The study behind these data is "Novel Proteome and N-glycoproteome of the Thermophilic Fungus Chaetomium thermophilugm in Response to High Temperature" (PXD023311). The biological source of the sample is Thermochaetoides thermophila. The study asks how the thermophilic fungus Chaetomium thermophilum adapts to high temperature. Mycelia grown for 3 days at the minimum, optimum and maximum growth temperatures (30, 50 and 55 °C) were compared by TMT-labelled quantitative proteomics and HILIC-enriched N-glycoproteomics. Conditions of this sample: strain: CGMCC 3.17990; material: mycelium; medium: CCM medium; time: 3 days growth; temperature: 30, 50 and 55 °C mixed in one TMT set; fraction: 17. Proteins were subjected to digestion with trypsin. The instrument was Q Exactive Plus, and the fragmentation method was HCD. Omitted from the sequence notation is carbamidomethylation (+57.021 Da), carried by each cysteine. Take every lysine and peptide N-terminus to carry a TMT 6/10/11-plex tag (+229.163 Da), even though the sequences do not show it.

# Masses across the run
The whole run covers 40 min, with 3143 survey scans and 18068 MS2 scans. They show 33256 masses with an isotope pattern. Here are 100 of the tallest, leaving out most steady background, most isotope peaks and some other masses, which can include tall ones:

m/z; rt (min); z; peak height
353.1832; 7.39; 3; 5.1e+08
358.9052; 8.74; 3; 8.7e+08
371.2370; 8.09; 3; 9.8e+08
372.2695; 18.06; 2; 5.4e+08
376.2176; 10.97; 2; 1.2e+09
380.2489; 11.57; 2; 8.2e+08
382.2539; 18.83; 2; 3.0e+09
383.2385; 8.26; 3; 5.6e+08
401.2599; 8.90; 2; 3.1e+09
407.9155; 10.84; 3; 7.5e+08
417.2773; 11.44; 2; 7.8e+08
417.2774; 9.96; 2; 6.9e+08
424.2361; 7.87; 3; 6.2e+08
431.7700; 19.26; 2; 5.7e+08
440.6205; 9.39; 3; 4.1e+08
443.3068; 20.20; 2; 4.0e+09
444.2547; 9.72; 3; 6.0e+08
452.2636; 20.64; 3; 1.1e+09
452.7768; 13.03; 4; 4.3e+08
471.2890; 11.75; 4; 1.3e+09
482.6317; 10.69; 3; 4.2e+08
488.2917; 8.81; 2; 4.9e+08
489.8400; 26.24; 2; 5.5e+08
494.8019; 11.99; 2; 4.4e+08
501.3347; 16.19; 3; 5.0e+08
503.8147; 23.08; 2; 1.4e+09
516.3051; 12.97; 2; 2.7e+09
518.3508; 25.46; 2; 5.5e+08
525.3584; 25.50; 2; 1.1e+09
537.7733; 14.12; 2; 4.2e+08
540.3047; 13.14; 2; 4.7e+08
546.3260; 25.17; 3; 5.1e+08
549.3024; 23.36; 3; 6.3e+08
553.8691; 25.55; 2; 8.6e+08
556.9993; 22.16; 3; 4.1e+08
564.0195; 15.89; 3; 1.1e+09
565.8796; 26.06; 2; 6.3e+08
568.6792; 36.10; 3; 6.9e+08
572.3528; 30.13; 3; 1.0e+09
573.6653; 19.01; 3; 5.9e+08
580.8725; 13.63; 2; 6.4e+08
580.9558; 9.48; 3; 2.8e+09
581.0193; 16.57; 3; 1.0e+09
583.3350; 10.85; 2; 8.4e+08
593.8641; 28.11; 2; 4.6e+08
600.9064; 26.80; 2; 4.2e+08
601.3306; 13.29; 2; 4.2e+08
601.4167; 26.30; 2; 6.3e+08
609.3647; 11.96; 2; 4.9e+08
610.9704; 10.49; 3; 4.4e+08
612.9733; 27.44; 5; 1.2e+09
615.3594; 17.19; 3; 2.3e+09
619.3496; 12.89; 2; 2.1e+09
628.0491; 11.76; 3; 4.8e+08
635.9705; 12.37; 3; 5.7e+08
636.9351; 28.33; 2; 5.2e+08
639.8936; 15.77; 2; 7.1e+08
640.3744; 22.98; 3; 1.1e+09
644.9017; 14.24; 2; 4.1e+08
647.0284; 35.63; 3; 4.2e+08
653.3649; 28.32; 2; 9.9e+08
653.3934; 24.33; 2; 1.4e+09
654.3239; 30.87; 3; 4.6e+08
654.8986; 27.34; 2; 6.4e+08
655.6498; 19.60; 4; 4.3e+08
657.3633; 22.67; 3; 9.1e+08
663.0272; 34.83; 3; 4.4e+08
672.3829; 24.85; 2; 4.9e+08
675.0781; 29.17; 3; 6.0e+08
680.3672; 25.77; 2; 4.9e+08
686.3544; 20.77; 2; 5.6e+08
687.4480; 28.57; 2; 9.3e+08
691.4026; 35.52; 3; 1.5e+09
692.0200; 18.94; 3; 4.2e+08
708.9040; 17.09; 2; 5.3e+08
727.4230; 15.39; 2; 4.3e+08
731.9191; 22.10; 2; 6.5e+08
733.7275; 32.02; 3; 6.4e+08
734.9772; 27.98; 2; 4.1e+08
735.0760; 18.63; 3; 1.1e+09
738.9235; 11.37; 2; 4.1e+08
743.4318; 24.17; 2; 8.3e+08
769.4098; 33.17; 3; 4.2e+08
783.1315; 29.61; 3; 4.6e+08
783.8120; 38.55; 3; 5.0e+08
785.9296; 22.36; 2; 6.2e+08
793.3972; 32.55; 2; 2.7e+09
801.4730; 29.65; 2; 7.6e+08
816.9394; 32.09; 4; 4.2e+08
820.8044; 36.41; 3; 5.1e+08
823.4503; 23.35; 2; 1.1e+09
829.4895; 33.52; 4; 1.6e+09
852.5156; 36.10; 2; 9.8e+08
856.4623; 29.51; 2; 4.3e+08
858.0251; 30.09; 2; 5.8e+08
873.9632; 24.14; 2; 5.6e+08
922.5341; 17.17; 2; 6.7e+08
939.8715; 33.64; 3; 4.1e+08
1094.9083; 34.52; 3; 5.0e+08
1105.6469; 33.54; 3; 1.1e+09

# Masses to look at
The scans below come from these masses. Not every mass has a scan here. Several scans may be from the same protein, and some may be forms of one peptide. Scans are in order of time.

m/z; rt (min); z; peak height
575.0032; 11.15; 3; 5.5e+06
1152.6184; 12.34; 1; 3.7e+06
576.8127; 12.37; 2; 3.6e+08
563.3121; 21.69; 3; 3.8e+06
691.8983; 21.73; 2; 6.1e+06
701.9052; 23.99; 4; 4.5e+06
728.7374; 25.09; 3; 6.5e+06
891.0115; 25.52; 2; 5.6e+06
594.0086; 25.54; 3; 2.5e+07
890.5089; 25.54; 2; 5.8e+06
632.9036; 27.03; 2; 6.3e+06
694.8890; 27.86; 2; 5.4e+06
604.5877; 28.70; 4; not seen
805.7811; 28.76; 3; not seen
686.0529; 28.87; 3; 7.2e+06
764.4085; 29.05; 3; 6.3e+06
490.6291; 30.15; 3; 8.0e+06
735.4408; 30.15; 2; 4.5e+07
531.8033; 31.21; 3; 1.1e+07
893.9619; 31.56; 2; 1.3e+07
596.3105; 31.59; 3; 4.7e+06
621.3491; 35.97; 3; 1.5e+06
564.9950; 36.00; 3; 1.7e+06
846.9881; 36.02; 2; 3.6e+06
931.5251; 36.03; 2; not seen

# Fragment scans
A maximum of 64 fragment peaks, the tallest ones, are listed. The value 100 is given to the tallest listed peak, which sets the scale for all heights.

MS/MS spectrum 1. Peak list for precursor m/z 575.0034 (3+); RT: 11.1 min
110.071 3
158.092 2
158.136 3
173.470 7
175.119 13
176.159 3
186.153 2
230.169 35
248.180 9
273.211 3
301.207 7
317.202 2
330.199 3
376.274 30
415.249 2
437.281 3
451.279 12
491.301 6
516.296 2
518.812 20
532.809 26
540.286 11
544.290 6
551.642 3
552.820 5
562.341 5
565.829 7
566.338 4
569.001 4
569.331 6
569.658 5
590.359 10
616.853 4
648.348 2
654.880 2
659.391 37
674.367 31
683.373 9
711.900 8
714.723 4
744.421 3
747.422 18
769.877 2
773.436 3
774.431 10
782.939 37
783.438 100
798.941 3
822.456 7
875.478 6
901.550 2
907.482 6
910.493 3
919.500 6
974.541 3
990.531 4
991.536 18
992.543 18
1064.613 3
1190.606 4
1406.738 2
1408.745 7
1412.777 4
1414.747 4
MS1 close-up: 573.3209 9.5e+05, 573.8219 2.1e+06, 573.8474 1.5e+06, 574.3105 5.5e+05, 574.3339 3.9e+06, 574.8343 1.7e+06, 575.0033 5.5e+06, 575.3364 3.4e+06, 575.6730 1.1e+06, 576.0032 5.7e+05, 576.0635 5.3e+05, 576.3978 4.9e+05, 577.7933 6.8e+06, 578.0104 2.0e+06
Peaks accounted for: 376.274 (y1 +K), 491.301 (y2 +D), 562.341 (y3 +A), 659.391 (y4 +P), 330.199 (y4(2+)), 822.456 (y5 +Y), 590.359 (y6(2+) +K), 654.880 (y7(2+) +E), 711.900 (y8(2+) +N), 301.207 (b1 +A), 415.249 (b2 +N), 544.290 (b3 +E), 901.550 (b4 +K), 451.279 (b4(2+)), 1064.613 (b5 +Y), 532.809 (b5(2+)), 616.853 (b7(2+) +PA), 674.367 (b8(2+) +D), 273.211 (a1), 516.296 (a3), 569.001 (precursor-H2O(3+)), 569.331 (precursor-NH3(3+)), 747.422 (internal-EKYP), 230.169 (tag ion)
Top hit: ANEKYPADK
Posterior probability: 99%

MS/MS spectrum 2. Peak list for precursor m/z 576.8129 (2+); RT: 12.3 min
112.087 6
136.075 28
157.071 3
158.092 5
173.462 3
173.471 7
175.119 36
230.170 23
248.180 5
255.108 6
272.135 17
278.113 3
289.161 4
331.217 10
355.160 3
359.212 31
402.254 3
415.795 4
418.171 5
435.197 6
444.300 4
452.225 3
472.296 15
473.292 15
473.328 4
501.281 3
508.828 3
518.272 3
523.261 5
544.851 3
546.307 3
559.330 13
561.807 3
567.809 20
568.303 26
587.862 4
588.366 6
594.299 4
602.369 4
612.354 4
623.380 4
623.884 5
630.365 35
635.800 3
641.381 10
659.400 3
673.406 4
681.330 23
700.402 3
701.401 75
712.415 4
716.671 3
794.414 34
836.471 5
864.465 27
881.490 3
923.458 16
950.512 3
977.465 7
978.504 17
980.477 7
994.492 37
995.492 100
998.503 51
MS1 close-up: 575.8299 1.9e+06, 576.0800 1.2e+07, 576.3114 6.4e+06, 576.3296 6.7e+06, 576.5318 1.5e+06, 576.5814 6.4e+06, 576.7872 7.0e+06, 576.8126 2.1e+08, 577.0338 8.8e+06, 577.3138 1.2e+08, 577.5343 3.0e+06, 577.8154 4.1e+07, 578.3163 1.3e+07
Peaks accounted for: 175.119 (y1 +R), 289.161 (y2 +N), 452.225 (y3 +Y), 523.261 (y4 +A), 594.299 (y5 +A), 681.330 (y6 +S), 794.414 (y7 +I), 359.212 (b1 +E), 472.296 (b2 +I), 559.330 (b3 +S), 630.365 (b4 +A), 701.401 (b5 +A), 864.465 (b6 +Y), 978.504 (b7 +N), 158.092 (y1-NH3), 272.135 (y2-NH3), 435.197 (y3-NH3), 612.354 (b4-H2O), 331.217 (a1), 444.300 (a2), 602.369 (a4), 673.406 (a5), 836.471 (a6), 950.512 (a7), 567.809 (precursor-H2O(2+)), 568.303 (precursor-NH3(2+)), 278.113 (internal-YN), 112.087 (immonium R-NH3), 136.075 (immonium Y), 230.170 (tag ion)
Top hit: EISAAYNR
Posterior probability: 99%

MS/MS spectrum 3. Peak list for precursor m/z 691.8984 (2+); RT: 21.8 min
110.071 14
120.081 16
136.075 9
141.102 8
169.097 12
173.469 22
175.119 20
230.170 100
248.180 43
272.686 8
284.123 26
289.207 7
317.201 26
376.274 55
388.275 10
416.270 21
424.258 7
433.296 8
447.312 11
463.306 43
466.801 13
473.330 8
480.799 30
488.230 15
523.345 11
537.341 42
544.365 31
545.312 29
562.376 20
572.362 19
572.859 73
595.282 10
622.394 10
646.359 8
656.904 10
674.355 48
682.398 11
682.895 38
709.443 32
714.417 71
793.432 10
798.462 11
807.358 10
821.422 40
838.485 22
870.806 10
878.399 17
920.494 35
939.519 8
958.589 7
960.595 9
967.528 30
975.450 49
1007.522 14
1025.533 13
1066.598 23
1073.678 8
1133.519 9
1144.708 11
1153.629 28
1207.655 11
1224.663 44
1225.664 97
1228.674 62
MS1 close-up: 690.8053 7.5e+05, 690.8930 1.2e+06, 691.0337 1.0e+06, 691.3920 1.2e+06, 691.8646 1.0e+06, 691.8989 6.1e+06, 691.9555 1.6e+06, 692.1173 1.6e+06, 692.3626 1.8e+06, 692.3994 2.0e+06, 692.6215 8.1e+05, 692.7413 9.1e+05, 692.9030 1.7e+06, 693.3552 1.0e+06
Peaks accounted for: 376.274 (y1 +K), 463.306 (y2 +S), 562.376 (y3 +V), 709.443 (y4 +F), 838.485 (y5 +E), 967.528 (y6 +E), 1066.598 (y7 +V), 317.201 (b1 +S), 416.270 (b2 +V), 545.312 (b3 +E), 674.355 (b4 +E), 821.422 (b5 +F), 920.494 (b6 +V), 1007.522 (b7 +S), 544.365 (y3-H2O), 289.207 (a1), 388.275 (a2), 646.359 (a4), 793.432 (a5), 682.895 (precursor-H2O(2+)), 120.081 (immonium F), 230.170 (tag ion)
Top hit: SVEEFVSK
Posterior probability: 99%

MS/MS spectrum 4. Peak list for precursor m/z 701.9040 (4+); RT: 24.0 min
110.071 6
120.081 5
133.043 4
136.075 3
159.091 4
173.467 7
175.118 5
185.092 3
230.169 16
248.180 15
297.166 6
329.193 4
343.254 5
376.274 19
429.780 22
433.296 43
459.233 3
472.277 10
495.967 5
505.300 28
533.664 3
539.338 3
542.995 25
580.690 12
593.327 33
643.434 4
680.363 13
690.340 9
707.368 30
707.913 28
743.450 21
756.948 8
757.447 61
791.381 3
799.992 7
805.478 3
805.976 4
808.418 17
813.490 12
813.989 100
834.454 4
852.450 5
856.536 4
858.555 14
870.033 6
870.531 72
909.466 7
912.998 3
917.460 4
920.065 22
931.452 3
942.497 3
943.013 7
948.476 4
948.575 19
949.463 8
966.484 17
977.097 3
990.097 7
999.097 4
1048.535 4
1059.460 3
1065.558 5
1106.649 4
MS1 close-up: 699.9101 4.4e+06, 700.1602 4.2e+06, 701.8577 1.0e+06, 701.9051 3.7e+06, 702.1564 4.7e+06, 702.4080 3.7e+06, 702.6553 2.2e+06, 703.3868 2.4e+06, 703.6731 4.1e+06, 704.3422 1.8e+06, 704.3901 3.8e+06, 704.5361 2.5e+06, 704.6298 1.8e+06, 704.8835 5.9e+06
Peaks accounted for: 376.274 (y1 +K), 433.296 (y2 +G), 593.327 (y3 +C), 297.166 (y3(2+)), 707.368 (y4 +N), 808.418 (y5 +T), 909.466 (y6 +T), 966.484 (y7 +G), 1065.558 (y8 +V), 858.555 (b3 +RKD), 429.780 (b3(2+)), 707.913 (b8(2+)), 472.277 (b8(3+)), 757.447 (b9(2+) +V), 505.300 (b9(3+)), 813.989 (b10(2+) +L), 542.995 (b10(3+)), 870.531 (b11(2+) +I), 580.690 (b11(3+)), 920.065 (b12(2+) +V), 948.575 (b13(2+) +G), 999.097 (b14(2+) +T), 1106.649 (b16(2+) +TN), 690.340 (y4-NH3), 948.476 (y7-H2O), 949.463 (y7-NH3), 1048.535 (y8-NH3), 805.478 (b10-NH3(2+)), 990.097 (b14-H2O(2+)), 120.081 (immonium F), 133.043 (immonium C(cam)), 230.169 (tag ion), 805.976 (b10-NH3(2+) 13C)
Top hit: RKDPTPFNVLIVGTTNCGK
Posterior probability: 99%

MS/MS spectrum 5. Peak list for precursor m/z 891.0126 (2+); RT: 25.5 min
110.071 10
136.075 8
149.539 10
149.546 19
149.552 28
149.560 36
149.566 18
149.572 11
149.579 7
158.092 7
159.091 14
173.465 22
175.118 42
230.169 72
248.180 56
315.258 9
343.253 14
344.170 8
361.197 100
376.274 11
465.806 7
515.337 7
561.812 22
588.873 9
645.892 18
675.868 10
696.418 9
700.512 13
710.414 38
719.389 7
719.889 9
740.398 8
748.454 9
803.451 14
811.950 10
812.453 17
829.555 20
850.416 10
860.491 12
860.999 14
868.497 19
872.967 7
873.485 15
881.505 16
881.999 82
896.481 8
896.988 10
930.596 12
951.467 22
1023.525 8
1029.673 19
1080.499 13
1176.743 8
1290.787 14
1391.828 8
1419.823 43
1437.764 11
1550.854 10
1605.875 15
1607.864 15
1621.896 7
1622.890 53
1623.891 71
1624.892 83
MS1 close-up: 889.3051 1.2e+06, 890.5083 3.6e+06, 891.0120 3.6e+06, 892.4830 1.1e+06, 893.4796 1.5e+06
Peaks accounted for: 175.118 (y1 +R), 361.197 (y2 +W), 850.416 (y6), 951.467 (y7 +T), 1080.499 (y8 +E), 1437.764 (y9 +K), 719.389 (y9(2+)), 343.253 (b1 +L), 700.512 (b2 +K), 829.555 (b3 +E), 930.596 (b4 +T), 1029.673 (b5 +V), 515.337 (b5(2+)), 1176.743 (b6 +F), 588.873 (b6(2+)), 1290.787 (b7 +N), 645.892 (b7(2+)), 1419.823 (b8 +E), 710.414 (b8(2+)), 803.451 (b9(2+) +W), 158.092 (y1-NH3), 344.170 (y2-NH3), 315.258 (a1), 1391.828 (a8), 881.505 (precursor-H2O(2+)), 881.999 (precursor-NH3(2+)), 159.091 (immonium W), 230.169 (tag ion), 719.889 (y9(2+) 13C)
Top hit: LKETVFNEWR via the M+1 peak
Posterior probability: 99%

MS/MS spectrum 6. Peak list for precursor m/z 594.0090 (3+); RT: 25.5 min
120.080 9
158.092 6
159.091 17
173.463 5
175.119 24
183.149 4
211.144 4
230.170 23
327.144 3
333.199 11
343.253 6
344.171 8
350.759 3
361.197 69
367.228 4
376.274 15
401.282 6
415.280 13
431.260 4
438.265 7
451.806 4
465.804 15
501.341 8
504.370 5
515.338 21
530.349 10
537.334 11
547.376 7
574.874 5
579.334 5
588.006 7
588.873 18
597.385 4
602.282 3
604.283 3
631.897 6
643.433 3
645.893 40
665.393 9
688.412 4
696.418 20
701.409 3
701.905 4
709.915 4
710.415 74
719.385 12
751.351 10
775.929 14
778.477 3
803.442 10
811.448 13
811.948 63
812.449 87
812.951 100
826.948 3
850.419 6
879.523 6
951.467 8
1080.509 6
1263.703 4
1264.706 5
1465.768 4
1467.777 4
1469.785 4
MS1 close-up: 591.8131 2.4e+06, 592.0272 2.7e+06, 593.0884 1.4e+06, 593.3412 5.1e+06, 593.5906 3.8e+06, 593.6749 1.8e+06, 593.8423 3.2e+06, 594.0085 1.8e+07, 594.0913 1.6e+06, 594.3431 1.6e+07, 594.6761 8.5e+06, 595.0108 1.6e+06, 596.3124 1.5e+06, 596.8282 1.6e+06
Peaks accounted for: 175.119 (y1 +R), 361.197 (y2 +W), 604.283 (y4 +NE), 751.351 (y5 +F), 850.419 (y6 +V), 951.467 (y7 +T), 1080.509 (y8 +E), 719.385 (y9(2+) +K), 343.253 (b1 +L), 350.759 (b2(2+) +K), 415.280 (b3(2+) +E), 465.804 (b4(2+) +T), 515.338 (b5(2+) +V), 588.873 (b6(2+) +F), 645.893 (b7(2+) +N), 710.415 (b8(2+) +E), 158.092 (y1-NH3), 344.171 (y2-NH3), 701.409 (b8-H2O(2+)), 701.905 (b8-NH3(2+)), 588.006 (precursor-H2O(3+)), 120.080 (immonium F), 159.091 (immonium W), 230.170 (tag ion)
Top hit: LKETVFNEWR
Posterior probability: 99%

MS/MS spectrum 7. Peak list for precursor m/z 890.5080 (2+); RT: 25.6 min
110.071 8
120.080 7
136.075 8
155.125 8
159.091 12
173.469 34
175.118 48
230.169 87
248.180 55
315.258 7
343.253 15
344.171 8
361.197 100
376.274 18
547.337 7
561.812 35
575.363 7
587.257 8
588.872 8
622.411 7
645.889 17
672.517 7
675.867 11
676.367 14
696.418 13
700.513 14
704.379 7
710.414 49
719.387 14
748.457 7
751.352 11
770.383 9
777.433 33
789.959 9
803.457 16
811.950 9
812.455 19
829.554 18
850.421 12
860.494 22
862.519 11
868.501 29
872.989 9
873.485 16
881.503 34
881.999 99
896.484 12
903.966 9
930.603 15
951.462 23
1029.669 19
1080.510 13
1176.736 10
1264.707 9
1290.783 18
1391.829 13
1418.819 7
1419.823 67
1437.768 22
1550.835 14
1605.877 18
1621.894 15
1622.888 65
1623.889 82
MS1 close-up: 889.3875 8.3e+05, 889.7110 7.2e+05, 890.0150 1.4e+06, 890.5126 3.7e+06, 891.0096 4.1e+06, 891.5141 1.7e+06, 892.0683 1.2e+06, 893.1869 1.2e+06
The same neutral mass as scan 6, at another charge and at about the same time. Recurring here: that scan's b8(2+), y1, y2, y5, y6, y7, y8 and y9(2+).
Peaks accounted for: 175.118 (y1 +R), 361.197 (y2 +W), 751.352 (y5 +FNE), 850.421 (y6 +V), 951.462 (y7 +T), 1080.510 (y8 +E), 1437.768 (y9 +K), 719.387 (y9(2+)), 343.253 (b1 +L), 700.513 (b2 +K), 829.554 (b3 +E), 930.603 (b4 +T), 1029.669 (b5 +V), 1176.736 (b6 +F), 588.872 (b6(2+)), 1290.783 (b7 +N), 645.889 (b7(2+)), 1419.823 (b8 +E), 710.414 (b8(2+)), 803.457 (b9(2+) +W), 344.171 (y2-NH3), 587.257 (y4-NH3), 315.258 (a1), 672.517 (a2), 1391.829 (a8), 881.503 (precursor-H2O(2+)), 881.999 (precursor-NH3(2+)), 120.080 (immonium F), 159.091 (immonium W), 230.169 (tag ion)
Top hit: LKETVFNEWR
Posterior probability: 99%

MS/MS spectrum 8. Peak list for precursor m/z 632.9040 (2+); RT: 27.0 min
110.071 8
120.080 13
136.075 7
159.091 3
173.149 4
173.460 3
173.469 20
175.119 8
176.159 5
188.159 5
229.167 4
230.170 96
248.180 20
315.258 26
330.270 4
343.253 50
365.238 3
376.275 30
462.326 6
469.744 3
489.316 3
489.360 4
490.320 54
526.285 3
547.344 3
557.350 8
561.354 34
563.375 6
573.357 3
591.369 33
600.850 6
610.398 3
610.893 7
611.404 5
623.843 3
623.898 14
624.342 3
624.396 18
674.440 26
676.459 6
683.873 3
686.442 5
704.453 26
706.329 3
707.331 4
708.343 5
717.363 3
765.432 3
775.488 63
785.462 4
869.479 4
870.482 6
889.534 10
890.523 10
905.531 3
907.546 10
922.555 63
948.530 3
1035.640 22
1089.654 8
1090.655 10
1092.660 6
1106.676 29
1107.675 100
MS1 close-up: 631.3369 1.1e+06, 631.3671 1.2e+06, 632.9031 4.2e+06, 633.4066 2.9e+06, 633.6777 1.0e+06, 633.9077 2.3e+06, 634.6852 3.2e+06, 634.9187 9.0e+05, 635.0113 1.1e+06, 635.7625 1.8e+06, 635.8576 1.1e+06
Peaks accounted for: 376.275 (y1 +K), 561.354 (y3 +AN), 674.440 (y4 +L), 922.555 (y6 +FT), 343.253 (b1 +L), 490.320 (b2 +F), 591.369 (b3 +T), 704.453 (b4 +L), 775.488 (b5 +A), 889.534 (b6 +N), 905.531 (y6-NH3), 573.357 (b3-H2O), 686.442 (b4-H2O), 315.258 (a1), 462.326 (a2), 563.375 (a3), 676.459 (a4), 623.898 (precursor-H2O(2+)), 624.396 (precursor-NH3(2+)), 120.080 (immonium F), 230.170 (tag ion)
Top hit: LFTLANK
Posterior probability: 99%

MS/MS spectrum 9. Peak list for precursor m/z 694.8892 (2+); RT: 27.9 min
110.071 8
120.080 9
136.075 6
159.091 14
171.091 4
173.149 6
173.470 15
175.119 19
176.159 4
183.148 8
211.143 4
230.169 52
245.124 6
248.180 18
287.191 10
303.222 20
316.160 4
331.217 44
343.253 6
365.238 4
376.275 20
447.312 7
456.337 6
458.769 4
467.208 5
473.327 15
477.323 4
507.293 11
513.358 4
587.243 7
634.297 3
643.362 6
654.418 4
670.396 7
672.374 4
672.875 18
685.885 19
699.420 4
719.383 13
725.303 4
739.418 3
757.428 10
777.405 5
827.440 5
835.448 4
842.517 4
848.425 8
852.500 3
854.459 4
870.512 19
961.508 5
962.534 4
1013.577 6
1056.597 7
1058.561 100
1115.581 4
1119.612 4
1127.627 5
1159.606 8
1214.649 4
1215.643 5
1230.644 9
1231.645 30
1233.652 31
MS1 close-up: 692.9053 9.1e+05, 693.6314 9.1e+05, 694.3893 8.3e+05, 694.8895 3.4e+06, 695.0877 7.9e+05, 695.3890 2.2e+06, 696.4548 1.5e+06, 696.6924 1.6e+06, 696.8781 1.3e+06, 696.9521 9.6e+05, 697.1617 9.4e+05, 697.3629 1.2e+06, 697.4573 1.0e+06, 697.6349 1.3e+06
Peaks accounted for: 175.119 (y1 +R), 719.383 (y6), 848.425 (y7 +E), 961.508 (y8 +I), 1058.561 (y9 +P), 331.217 (b1 +T), 670.396 (b4 +PIE), 757.428 (b5 +S), 870.512 (b6 +L), 1056.597 (b7 +W), 1127.627 (b8 +A), 1214.649 (b9 +S), 245.124 (y2-NH3), 316.160 (y3-NH3), 739.418 (b5-H2O), 852.500 (b6-H2O), 303.222 (a1), 513.358 (a3), 842.517 (a6), 685.885 (precursor-H2O(2+)), 183.148 (internal-PI-CO), 211.143 (internal-PI), 159.091 (immonium W), 230.169 (tag ion), 1215.643 (b9 13C)
Top hit: TPIESLWASR
Posterior probability: 99%

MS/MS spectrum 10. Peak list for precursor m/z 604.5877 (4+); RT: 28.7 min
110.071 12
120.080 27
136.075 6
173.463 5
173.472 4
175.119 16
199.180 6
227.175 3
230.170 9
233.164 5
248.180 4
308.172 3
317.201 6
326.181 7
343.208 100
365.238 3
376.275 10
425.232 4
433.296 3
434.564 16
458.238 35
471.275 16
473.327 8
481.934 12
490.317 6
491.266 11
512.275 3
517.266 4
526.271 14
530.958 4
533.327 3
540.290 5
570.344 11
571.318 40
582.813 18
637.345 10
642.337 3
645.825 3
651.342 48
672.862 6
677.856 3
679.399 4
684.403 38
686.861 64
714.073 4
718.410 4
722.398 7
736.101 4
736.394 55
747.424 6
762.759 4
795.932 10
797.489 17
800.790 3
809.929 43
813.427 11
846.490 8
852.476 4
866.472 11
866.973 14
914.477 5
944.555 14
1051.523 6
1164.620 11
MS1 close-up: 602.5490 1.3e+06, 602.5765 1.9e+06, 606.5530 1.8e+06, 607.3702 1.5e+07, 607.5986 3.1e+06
Peaks accounted for: 175.119 (y1 +R), 343.208 (y3 +PA), 458.238 (y4 +D), 571.318 (y5 +L), 684.403 (y6 +L), 797.489 (y7 +L), 944.555 (y8 +F), 317.201 (b1 +S), 471.275 (b3 +PG), 570.344 (b4 +V), 813.427 (b6 +QD), 914.477 (b7 +T), 526.271 (b8(2+) +H), 1164.620 (b9 +I), 582.813 (b9(2+)), 651.342 (b10(2+) +H), 434.564 (b10(3+)), 686.861 (b11(2+) +A), 736.394 (b12(2+) +V), 491.266 (b12(3+)), 809.929 (b13(2+) +F), 540.290 (b13(3+)), 866.472 (b14(2+) +L), 326.181 (y3-NH3), 517.266 (b8-H2O(2+)), 642.337 (b10-H2O(2+)), 677.856 (b11-H2O(2+)), 199.180 (internal-LL-CO), 227.175 (internal-LL), 308.172 (internal-HAV), 110.071 (immonium H), 120.080 (immonium F), 230.170 (tag ion), 866.973 (b14(2+) 13C)
Top hit: SPGVQDTHIHAVFLLLDPAR
Posterior probability: 99%

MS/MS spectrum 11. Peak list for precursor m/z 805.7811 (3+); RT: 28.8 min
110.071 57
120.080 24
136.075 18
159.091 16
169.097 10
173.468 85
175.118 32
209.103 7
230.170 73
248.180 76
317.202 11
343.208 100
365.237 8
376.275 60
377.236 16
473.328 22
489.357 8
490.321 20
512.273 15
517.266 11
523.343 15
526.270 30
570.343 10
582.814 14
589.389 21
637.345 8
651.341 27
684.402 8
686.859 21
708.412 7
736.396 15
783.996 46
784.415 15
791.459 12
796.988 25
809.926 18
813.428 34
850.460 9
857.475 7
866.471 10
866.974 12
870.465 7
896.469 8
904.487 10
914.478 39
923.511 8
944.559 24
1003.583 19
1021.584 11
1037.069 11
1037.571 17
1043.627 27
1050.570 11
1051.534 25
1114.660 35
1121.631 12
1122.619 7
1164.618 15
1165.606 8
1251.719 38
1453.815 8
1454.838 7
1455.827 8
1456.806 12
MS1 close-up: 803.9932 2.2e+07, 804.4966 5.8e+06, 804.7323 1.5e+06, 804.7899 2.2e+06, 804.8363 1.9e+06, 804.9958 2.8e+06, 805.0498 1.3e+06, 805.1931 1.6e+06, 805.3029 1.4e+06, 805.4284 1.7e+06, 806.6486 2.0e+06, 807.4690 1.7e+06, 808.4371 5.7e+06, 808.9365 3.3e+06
The same neutral mass as scan 10, at another charge and at about the same time. Recurring here: scan 10's b11(2+), b12(2+), b13(2+), b14(2+), y1, y3, y6 and y8.
Peaks accounted for: 175.118 (y1 +R), 343.208 (y3 +PA), 684.402 (y6 +LLD), 944.559 (y8 +FL), 1043.627 (y9 +V), 1114.660 (y10 +A), 1251.719 (y11 +H), 317.202 (b1 +S), 570.343 (b4 +PGV), 813.428 (b6 +QD), 914.478 (b7 +T), 1051.534 (b8 +H), 526.270 (b8(2+)), 1164.618 (b9 +I), 582.814 (b9(2+)), 651.341 (b10(2+) +H), 686.859 (b11(2+) +A), 736.396 (b12(2+) +V), 809.926 (b13(2+) +F), 866.471 (b14(2+) +L), 1037.069 (b17(2+) +LLD), 850.460 (y15-H2O(2+)), 896.469 (b7-H2O), 517.266 (b8-H2O(2+)), 169.097 (internal-PA), 209.103 (internal-HA), 110.071 (immonium H), 120.080 (immonium F), 230.170 (tag ion), 866.974 (b14(2+) 13C), 1037.571 (b17(2+) 13C)
Top hit: SPGVQDTHIHAVFLLLDPAR
Posterior probability: 99%

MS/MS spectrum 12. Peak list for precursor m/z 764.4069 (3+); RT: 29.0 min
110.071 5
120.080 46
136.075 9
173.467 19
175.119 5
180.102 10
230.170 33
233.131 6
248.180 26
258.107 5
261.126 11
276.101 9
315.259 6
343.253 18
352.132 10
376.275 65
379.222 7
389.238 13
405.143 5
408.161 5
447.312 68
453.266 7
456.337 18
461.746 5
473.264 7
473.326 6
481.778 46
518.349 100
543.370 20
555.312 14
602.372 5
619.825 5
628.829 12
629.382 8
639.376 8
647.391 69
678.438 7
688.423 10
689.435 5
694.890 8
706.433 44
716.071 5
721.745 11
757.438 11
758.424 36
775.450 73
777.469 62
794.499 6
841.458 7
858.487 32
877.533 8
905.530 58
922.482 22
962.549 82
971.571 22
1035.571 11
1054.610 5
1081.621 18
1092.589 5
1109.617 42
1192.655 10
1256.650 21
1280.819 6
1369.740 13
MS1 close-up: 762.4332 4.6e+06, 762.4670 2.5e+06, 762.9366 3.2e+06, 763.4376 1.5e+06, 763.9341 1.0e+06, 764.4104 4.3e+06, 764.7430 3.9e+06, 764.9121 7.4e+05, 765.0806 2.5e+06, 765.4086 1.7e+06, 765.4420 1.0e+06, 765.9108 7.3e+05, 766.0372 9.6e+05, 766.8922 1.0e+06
Peaks accounted for: 376.275 (y1 +K), 447.312 (y2 +A), 518.349 (y3 +A), 647.391 (y4 +E), 775.450 (y5 +Q), 922.482 (y6 +M[Oxidation]), 461.746 (y6(2+)), 1035.571 (y7 +L), 343.253 (b1 +I), 456.337 (b2 +I), 543.370 (b3 +S), 706.433 (b4 +Y), 777.469 (b5 +A), 905.530 (b6 +Q), 962.549 (b7 +G), 1109.617 (b8 +F), 1256.650 (b9 +M[Oxidation]), 1369.740 (b10 +L), 629.382 (y4-H2O), 757.438 (y5-H2O), 758.424 (y5-NH3), 379.222 (y5-H2O(2+)), 858.487 (y6-CH4SO), 971.571 (y7-CH4SO), 688.423 (b4-H2O), 1092.589 (b8-NH3), 1192.655 (b9-CH4SO), 315.259 (a1), 678.438 (a4), 877.533 (a6), 1081.621 (a8), 233.131 (internal-M[Oxidation]L-CO), 258.107 (internal-QE), 261.126 (internal-M[Oxidation]L), 276.101 (internal-M[Oxidation]Q), 352.132 (internal-GFM[Oxidation]), 405.143 (internal-M[Oxidation]QE), 408.161 (internal-M[Oxidation]LM[Oxidation]), 120.080 (immonium F), 136.075 (immonium Y), 230.170 (tag ion)
Top hit: IISYAQGFM[Oxidation]LM[Oxidation]QEAAK
Posterior probability: 99%

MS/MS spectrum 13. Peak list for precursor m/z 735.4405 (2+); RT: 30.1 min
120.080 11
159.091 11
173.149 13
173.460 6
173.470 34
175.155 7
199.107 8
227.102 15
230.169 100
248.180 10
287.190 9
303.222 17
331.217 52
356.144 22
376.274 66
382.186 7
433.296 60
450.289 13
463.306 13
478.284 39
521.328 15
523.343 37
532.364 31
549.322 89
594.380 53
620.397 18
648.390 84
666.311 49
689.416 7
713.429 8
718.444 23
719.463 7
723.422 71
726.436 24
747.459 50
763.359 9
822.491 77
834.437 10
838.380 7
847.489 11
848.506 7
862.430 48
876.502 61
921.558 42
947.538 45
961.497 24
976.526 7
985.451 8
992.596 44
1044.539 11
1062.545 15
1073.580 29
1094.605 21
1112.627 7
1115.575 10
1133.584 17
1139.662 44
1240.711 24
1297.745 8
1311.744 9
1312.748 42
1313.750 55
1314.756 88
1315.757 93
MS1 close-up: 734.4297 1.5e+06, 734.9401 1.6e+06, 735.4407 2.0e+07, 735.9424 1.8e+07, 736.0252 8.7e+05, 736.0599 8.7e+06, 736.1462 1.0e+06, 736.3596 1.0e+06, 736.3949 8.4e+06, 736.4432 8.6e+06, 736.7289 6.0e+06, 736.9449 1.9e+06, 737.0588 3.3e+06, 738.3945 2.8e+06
Peaks accounted for: 376.274 (y1 +K), 523.343 (y2 +F), 594.380 (y3 +A), 723.422 (y4 +E), 822.491 (y5 +V), 921.558 (y6 +V), 992.596 (y7 +A), 1139.662 (y8 +F), 331.217 (b1 +T), 478.284 (b2 +F), 549.322 (b3 +A), 648.390 (b4 +V), 747.459 (b5 +V), 876.502 (b6 +E), 947.538 (b7 +A), 1094.605 (b8 +F), 303.222 (a1), 450.289 (a2), 521.328 (a3), 620.397 (a4), 719.463 (a5), 848.506 (a6), 726.436 (precursor-H2O(2+)), 120.080 (immonium F), 230.169 (tag ion)
Top hit: TFAVVEAFK
Posterior probability: 99%
Likely also present: FCEPVVTAPEEWVGK (3+, m/z 736.06): 433.296 (y2), 532.364 (y3), 666.311 (b3), 718.444 (y4), 763.359 (b4), 847.489 (y5), 862.430 (b5), 961.497 (b6), 976.526 (y6), 1062.545 (b7), 1073.580 (y7), 1133.584 (b8)

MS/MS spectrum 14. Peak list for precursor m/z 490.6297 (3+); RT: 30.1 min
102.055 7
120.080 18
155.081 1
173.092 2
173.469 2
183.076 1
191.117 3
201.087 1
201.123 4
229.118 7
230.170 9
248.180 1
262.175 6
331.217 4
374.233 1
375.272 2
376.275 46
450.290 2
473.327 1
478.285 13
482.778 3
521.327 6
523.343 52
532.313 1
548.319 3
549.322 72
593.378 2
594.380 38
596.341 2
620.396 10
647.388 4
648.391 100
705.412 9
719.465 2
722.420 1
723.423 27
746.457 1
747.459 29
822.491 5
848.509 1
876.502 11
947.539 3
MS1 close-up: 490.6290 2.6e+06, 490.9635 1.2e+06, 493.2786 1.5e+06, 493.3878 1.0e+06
Same neutral mass as scan 13, in a different charge state and at about the same time. The peaks in common include scan 13's b5, b6, b7, y1, y2, y3, y4 and y5.
Peaks accounted for: 376.275 (y1 +K), 523.343 (y2 +F), 262.175 (y2(2+)), 594.380 (y3 +A), 723.423 (y4 +E), 822.491 (y5 +V), 331.217 (b1 +T), 478.285 (b2 +F), 549.322 (b3 +A), 648.391 (b4 +V), 747.459 (b5 +V), 876.502 (b6 +E), 947.539 (b7 +A), 705.412 (y4-H2O), 450.290 (a2), 521.327 (a3), 620.396 (a4), 719.465 (a5), 848.509 (a6), 173.092 (internal-EA-CO), 183.076 (internal-EA-H2O), 201.087 (internal-EA), 201.123 (internal-VE-CO), 229.118 (internal-VE), 102.055 (immonium E), 120.080 (immonium F), 230.170 (tag ion)
Top hit: TFAVVEAFK
Posterior probability: 99%

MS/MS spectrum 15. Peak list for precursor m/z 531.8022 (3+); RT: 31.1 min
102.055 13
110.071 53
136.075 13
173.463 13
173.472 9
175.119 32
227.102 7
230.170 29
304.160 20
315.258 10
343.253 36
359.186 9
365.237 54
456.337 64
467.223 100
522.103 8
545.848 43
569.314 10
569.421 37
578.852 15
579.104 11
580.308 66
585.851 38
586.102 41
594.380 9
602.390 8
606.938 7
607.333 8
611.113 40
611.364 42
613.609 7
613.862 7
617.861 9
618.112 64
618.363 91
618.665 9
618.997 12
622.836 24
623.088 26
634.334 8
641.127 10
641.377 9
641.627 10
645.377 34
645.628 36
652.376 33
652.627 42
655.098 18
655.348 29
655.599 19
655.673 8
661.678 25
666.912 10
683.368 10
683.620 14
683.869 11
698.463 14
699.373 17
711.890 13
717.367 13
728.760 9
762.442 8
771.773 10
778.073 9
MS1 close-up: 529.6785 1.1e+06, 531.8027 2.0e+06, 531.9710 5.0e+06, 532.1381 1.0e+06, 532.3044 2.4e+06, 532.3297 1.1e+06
Peaks accounted for: nothing assigned
Top hit: unknown

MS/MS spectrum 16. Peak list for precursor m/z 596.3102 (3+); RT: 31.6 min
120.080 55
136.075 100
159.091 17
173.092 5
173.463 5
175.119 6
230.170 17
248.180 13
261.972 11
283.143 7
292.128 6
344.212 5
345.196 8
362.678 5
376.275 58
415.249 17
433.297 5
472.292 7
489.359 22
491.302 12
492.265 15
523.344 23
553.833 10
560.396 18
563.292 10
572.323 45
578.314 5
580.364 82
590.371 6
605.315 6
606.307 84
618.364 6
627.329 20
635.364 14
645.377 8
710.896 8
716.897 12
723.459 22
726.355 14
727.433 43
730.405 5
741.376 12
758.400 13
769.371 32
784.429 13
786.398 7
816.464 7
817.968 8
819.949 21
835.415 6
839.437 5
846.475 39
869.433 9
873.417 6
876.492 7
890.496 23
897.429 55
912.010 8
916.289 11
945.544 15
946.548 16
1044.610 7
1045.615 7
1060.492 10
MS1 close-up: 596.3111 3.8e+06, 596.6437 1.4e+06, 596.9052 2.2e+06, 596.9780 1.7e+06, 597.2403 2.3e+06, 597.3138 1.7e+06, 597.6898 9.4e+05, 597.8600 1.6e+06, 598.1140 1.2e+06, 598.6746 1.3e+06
Peaks accounted for: 376.275 (y1 +K), 523.344 (y2 +F), 580.364 (y3 +G), 727.433 (y4 +F), 890.496 (y5 +Y), 345.196 (b1 +D), 492.265 (b2 +F), 606.307 (b3 +N), 769.371 (b4 +Y), 897.429 (b5 +Q), 1060.492 (b6 +Y), 578.314 (a3), 741.376 (a4), 869.433 (a5), 292.128 (internal-YQ), 120.080 (immonium F), 136.075 (immonium Y), 230.170 (tag ion)
Top hit: DFNYQYFGFK
Posterior probability: 99%

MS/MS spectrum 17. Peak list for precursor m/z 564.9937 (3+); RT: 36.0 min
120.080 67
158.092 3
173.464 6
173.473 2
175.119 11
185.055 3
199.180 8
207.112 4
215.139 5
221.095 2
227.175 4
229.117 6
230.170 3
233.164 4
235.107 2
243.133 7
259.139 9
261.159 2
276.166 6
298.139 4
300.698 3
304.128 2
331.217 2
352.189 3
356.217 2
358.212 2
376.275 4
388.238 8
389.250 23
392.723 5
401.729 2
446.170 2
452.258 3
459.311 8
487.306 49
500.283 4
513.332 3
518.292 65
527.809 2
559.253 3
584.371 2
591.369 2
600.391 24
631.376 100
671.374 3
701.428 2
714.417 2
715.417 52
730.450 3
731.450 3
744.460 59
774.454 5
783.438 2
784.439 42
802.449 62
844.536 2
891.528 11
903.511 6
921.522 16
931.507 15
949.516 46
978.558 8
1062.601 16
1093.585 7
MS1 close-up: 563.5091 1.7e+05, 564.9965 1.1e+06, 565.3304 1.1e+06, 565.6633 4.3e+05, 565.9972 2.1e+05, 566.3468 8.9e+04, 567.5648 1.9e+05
Peaks accounted for: 175.119 (y1 +R), 276.166 (y2 +T), 389.250 (y3 +I), 518.292 (y4 +E), 631.376 (y5 +I), 744.460 (y6 +L), 891.528 (y7 +F), 978.558 (y8 +S), 1093.585 (y9 +D), 331.217 (b1 +T), 388.238 (b2 +G), 487.306 (b3 +V), 600.391 (b4 +L), 715.417 (b5 +D), 802.449 (b6 +S), 949.516 (b7 +F), 1062.601 (b8 +L), 158.092 (y1-NH3), 259.139 (y2-NH3), 500.283 (y4-H2O), 784.439 (b6-H2O), 931.507 (b7-H2O), 459.311 (a3), 774.454 (a6), 921.522 (a7), 199.180 (internal-LI-CO), 207.112 (internal-SF-CO), 215.139 (internal-IT), 227.175 (internal-LI), 229.117 (internal-LD), 233.164 (internal-FL-CO), 235.107 (internal-SF), 243.133 (internal-IE), 261.159 (internal-FL), 356.217 (internal-LIE), 120.080 (immonium F), 230.170 (tag ion)
Top hit: TGVLDSFLIEITR
Posterior probability: 99%

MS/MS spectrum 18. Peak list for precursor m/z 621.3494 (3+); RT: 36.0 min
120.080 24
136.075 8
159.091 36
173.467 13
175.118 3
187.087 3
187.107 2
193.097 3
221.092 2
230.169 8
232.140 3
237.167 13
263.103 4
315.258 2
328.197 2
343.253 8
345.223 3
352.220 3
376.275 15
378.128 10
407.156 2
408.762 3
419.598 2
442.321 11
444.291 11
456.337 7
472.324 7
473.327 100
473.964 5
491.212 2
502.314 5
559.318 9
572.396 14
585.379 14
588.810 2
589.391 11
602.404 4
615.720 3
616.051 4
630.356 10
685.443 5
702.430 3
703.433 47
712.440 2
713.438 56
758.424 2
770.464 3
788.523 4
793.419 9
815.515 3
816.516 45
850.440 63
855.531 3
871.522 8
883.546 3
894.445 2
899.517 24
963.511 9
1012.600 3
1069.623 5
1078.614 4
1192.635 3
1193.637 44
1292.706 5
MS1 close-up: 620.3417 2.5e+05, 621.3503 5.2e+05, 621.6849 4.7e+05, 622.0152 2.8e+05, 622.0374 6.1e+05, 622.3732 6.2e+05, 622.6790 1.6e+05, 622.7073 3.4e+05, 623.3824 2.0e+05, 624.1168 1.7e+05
Peaks accounted for: 175.118 (y1 +R), 232.140 (y2 +G), 345.223 (y3 +L), 444.291 (y4 +V), 559.318 (y5 +D), 630.356 (y6 +A), 793.419 (y7 +Y), 850.440 (y8 +G), 343.253 (b1 +I), 456.337 (b2 +L), 585.379 (b3 +E), 713.438 (b4 +Q), 899.517 (b5 +W), 1012.600 (b6 +I), 1069.623 (b7 +G), 328.197 (y3-NH3), 315.258 (a1), 685.443 (a4), 871.522 (a5), 407.156 (internal-GYAD), 136.075 (immonium Y), 159.091 (immonium W), 230.169 (tag ion)
Top hit: ILEQWIGYADVLGR
Posterior probability: 99%
Likely also present: IVFNLFDDVVPK (3+, m/z 622.04): 376.275 (y1), 442.321 (b2), 473.327 (y2), 572.396 (y3), 589.391 (b3), 703.433 (b4), 816.516 (b5), 1078.614 (b7), 1193.637 (b8), 1292.706 (b9)

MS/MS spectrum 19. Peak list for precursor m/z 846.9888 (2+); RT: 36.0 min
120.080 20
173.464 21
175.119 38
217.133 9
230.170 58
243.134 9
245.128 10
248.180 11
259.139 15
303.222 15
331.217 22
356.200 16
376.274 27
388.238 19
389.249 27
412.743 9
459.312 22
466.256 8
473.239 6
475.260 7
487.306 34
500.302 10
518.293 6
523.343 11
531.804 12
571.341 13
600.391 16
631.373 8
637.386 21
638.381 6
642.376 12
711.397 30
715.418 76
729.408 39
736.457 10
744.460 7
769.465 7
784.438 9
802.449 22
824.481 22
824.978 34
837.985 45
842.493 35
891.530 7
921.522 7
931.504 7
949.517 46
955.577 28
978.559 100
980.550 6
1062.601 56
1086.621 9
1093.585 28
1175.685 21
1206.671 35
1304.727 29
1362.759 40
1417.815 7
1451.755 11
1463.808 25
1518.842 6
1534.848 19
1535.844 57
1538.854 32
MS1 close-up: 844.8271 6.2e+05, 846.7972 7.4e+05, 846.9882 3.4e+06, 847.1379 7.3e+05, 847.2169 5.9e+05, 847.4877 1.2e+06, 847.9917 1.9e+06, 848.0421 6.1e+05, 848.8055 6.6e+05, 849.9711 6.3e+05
Same neutral mass as scan 17, in a different charge state and at about the same time. Shared peaks include that scan's y1, y3, y4, y5, y6, y7, y8 and y9.
Peaks accounted for: 175.119 (y1 +R), 389.249 (y3 +IT), 518.293 (y4 +E), 631.373 (y5 +I), 744.460 (y6 +L), 891.530 (y7 +F), 978.559 (y8 +S), 1093.585 (y9 +D), 1206.671 (y10 +L), 1362.759 (y12 +GV), 331.217 (b1 +T), 388.238 (b2 +G), 487.306 (b3 +V), 600.391 (b4 +L), 715.418 (b5 +D), 802.449 (b6 +S), 949.517 (b7 +F), 1062.601 (b8 +L), 1175.685 (b9 +I), 1304.727 (b10 +E), 1417.815 (b11 +I), 259.139 (y2-NH3), 784.438 (b6-H2O), 931.504 (b7-H2O), 303.222 (a1), 459.312 (a3), 921.522 (a7), 837.985 (precursor-H2O(2+)), 243.134 (internal-IE), 120.080 (immonium F), 230.170 (tag ion)
Top hit: TGVLDSFLIEITR
Posterior probability: 99%

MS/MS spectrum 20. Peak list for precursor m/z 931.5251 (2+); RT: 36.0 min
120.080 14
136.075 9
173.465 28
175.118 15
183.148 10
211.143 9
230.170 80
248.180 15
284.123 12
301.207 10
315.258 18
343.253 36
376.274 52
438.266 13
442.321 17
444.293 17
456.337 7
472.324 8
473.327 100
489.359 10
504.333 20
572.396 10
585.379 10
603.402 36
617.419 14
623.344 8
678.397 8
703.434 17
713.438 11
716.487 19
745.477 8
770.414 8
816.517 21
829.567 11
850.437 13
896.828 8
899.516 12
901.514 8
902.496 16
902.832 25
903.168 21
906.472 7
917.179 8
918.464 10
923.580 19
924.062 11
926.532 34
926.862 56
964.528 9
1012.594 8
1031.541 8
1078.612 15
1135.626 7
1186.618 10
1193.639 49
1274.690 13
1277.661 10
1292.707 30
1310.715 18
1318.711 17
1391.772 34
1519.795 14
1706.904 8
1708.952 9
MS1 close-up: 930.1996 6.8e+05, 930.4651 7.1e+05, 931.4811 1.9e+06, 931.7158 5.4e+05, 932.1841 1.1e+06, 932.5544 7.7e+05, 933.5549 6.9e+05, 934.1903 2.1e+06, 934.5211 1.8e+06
Same neutral mass as scan 18, at another charge and at about the same time. Recurring here: that scan's b2, b3, b4, b5, b6, y1, y4 and y8.
Peaks accounted for: 175.118 (y1 +R), 444.293 (y4 +VLG), 850.437 (y8), 1277.661 (y11 +QWI), 1519.795 (y13 +LE), 343.253 (b1 +I), 456.337 (b2 +L), 585.379 (b3 +E), 713.438 (b4 +Q), 899.516 (b5 +W), 1012.594 (b6 +I), 315.258 (a1), 136.075 (immonium Y), 230.170 (tag ion)
Top hit: ILEQWIGYADVLGR
Posterior probability: 90%

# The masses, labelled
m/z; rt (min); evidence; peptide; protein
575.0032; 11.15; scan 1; ANEKYPADK; 6-phosphogluconate dehydrogenase, decarboxylating (G0SEZ8)
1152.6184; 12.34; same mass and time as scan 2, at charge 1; EISAAYNR; 6-phosphogluconate dehydrogenase, decarboxylating (G0SEZ8)
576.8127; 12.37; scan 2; EISAAYNR; 6-phosphogluconate dehydrogenase, decarboxylating (G0SEZ8)
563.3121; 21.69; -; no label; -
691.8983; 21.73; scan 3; SVEEFVSK; 6-phosphogluconate dehydrogenase, decarboxylating (G0SEZ8)
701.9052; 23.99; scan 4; RKDPTPFNVLIVGTTNCGK; Putative GTP binding protein (G0S131)
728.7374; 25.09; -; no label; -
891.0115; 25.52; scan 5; LKETVFNEWR via the M+1 peak; Putative GTP binding protein (G0S131)
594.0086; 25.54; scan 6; LKETVFNEWR; Putative GTP binding protein (G0S131)
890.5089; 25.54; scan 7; LKETVFNEWR; Putative GTP binding protein (G0S131)
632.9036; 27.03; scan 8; LFTLANK; Zn(2)-C6 fungal-type domain-containing protein (G0S0T7)
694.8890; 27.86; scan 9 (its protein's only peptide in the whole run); TPIESLWASR; von willebrand factor (VWF) type A domain-containing protein (G0S6B4) (rests on one peptide)
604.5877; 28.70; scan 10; SPGVQDTHIHAVFLLLDPAR; Putative GTP binding protein (G0S131)
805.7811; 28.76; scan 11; SPGVQDTHIHAVFLLLDPAR; Putative GTP binding protein (G0S131)
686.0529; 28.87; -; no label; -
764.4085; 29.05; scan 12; IISYAQGFM[Oxidation]LM[Oxidation]QEAAK; 6-phosphogluconate dehydrogenase, decarboxylating (G0SEZ8)
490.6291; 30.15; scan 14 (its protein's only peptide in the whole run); TFAVVEAFK; 1,3-beta-glucanosyltransferase (G0S249) (rests on one peptide)
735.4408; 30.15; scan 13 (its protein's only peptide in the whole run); TFAVVEAFK; 1,3-beta-glucanosyltransferase (G0S249) (rests on one peptide)
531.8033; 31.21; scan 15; no label; -
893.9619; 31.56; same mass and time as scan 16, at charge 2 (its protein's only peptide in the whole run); DFNYQYFGFK; Ribonucleoside-diphosphate reductase (G0RYL1) (rests on one peptide)
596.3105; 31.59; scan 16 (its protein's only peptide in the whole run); DFNYQYFGFK; Ribonucleoside-diphosphate reductase (G0RYL1) (rests on one peptide)
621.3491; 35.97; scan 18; ILEQWIGYADVLGR; Zn(2)-C6 fungal-type domain-containing protein (G0S0T7)
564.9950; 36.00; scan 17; TGVLDSFLIEITR; 6-phosphogluconate dehydrogenase, decarboxylating (G0SEZ8)
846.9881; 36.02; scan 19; TGVLDSFLIEITR; 6-phosphogluconate dehydrogenase, decarboxylating (G0SEZ8)
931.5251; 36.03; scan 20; ILEQWIGYADVLGR; Zn(2)-C6 fungal-type domain-containing protein (G0S0T7)

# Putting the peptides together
- Scans 1, 2, 3, 12, 17 and 19: 5 peptides of 6-phosphogluconate dehydrogenase, decarboxylating (CTHT_0060270, G0SEZ8, Chaetomium thermophilum). These scans cover residues 95-102, 262-274, 370-385, 413-420 and 500-508 of its 528 residues.
- Scans 4, 5, 6, 7, 10 and 11: 3 peptides of Putative GTP binding protein (CTHT_0012160, G0S131, Chaetomium thermophilum). These scans cover residues 141-159, 254-273 and 487-496 of its 525 residues.
- Scans 8, 18 and 20: 2 peptides of Zn(2)-C6 fungal-type domain-containing protein (CTHT_0011190, G0S0T7, Chaetomium thermophilum). These scans cover residues 457-470 and 499-505 of its 804 residues.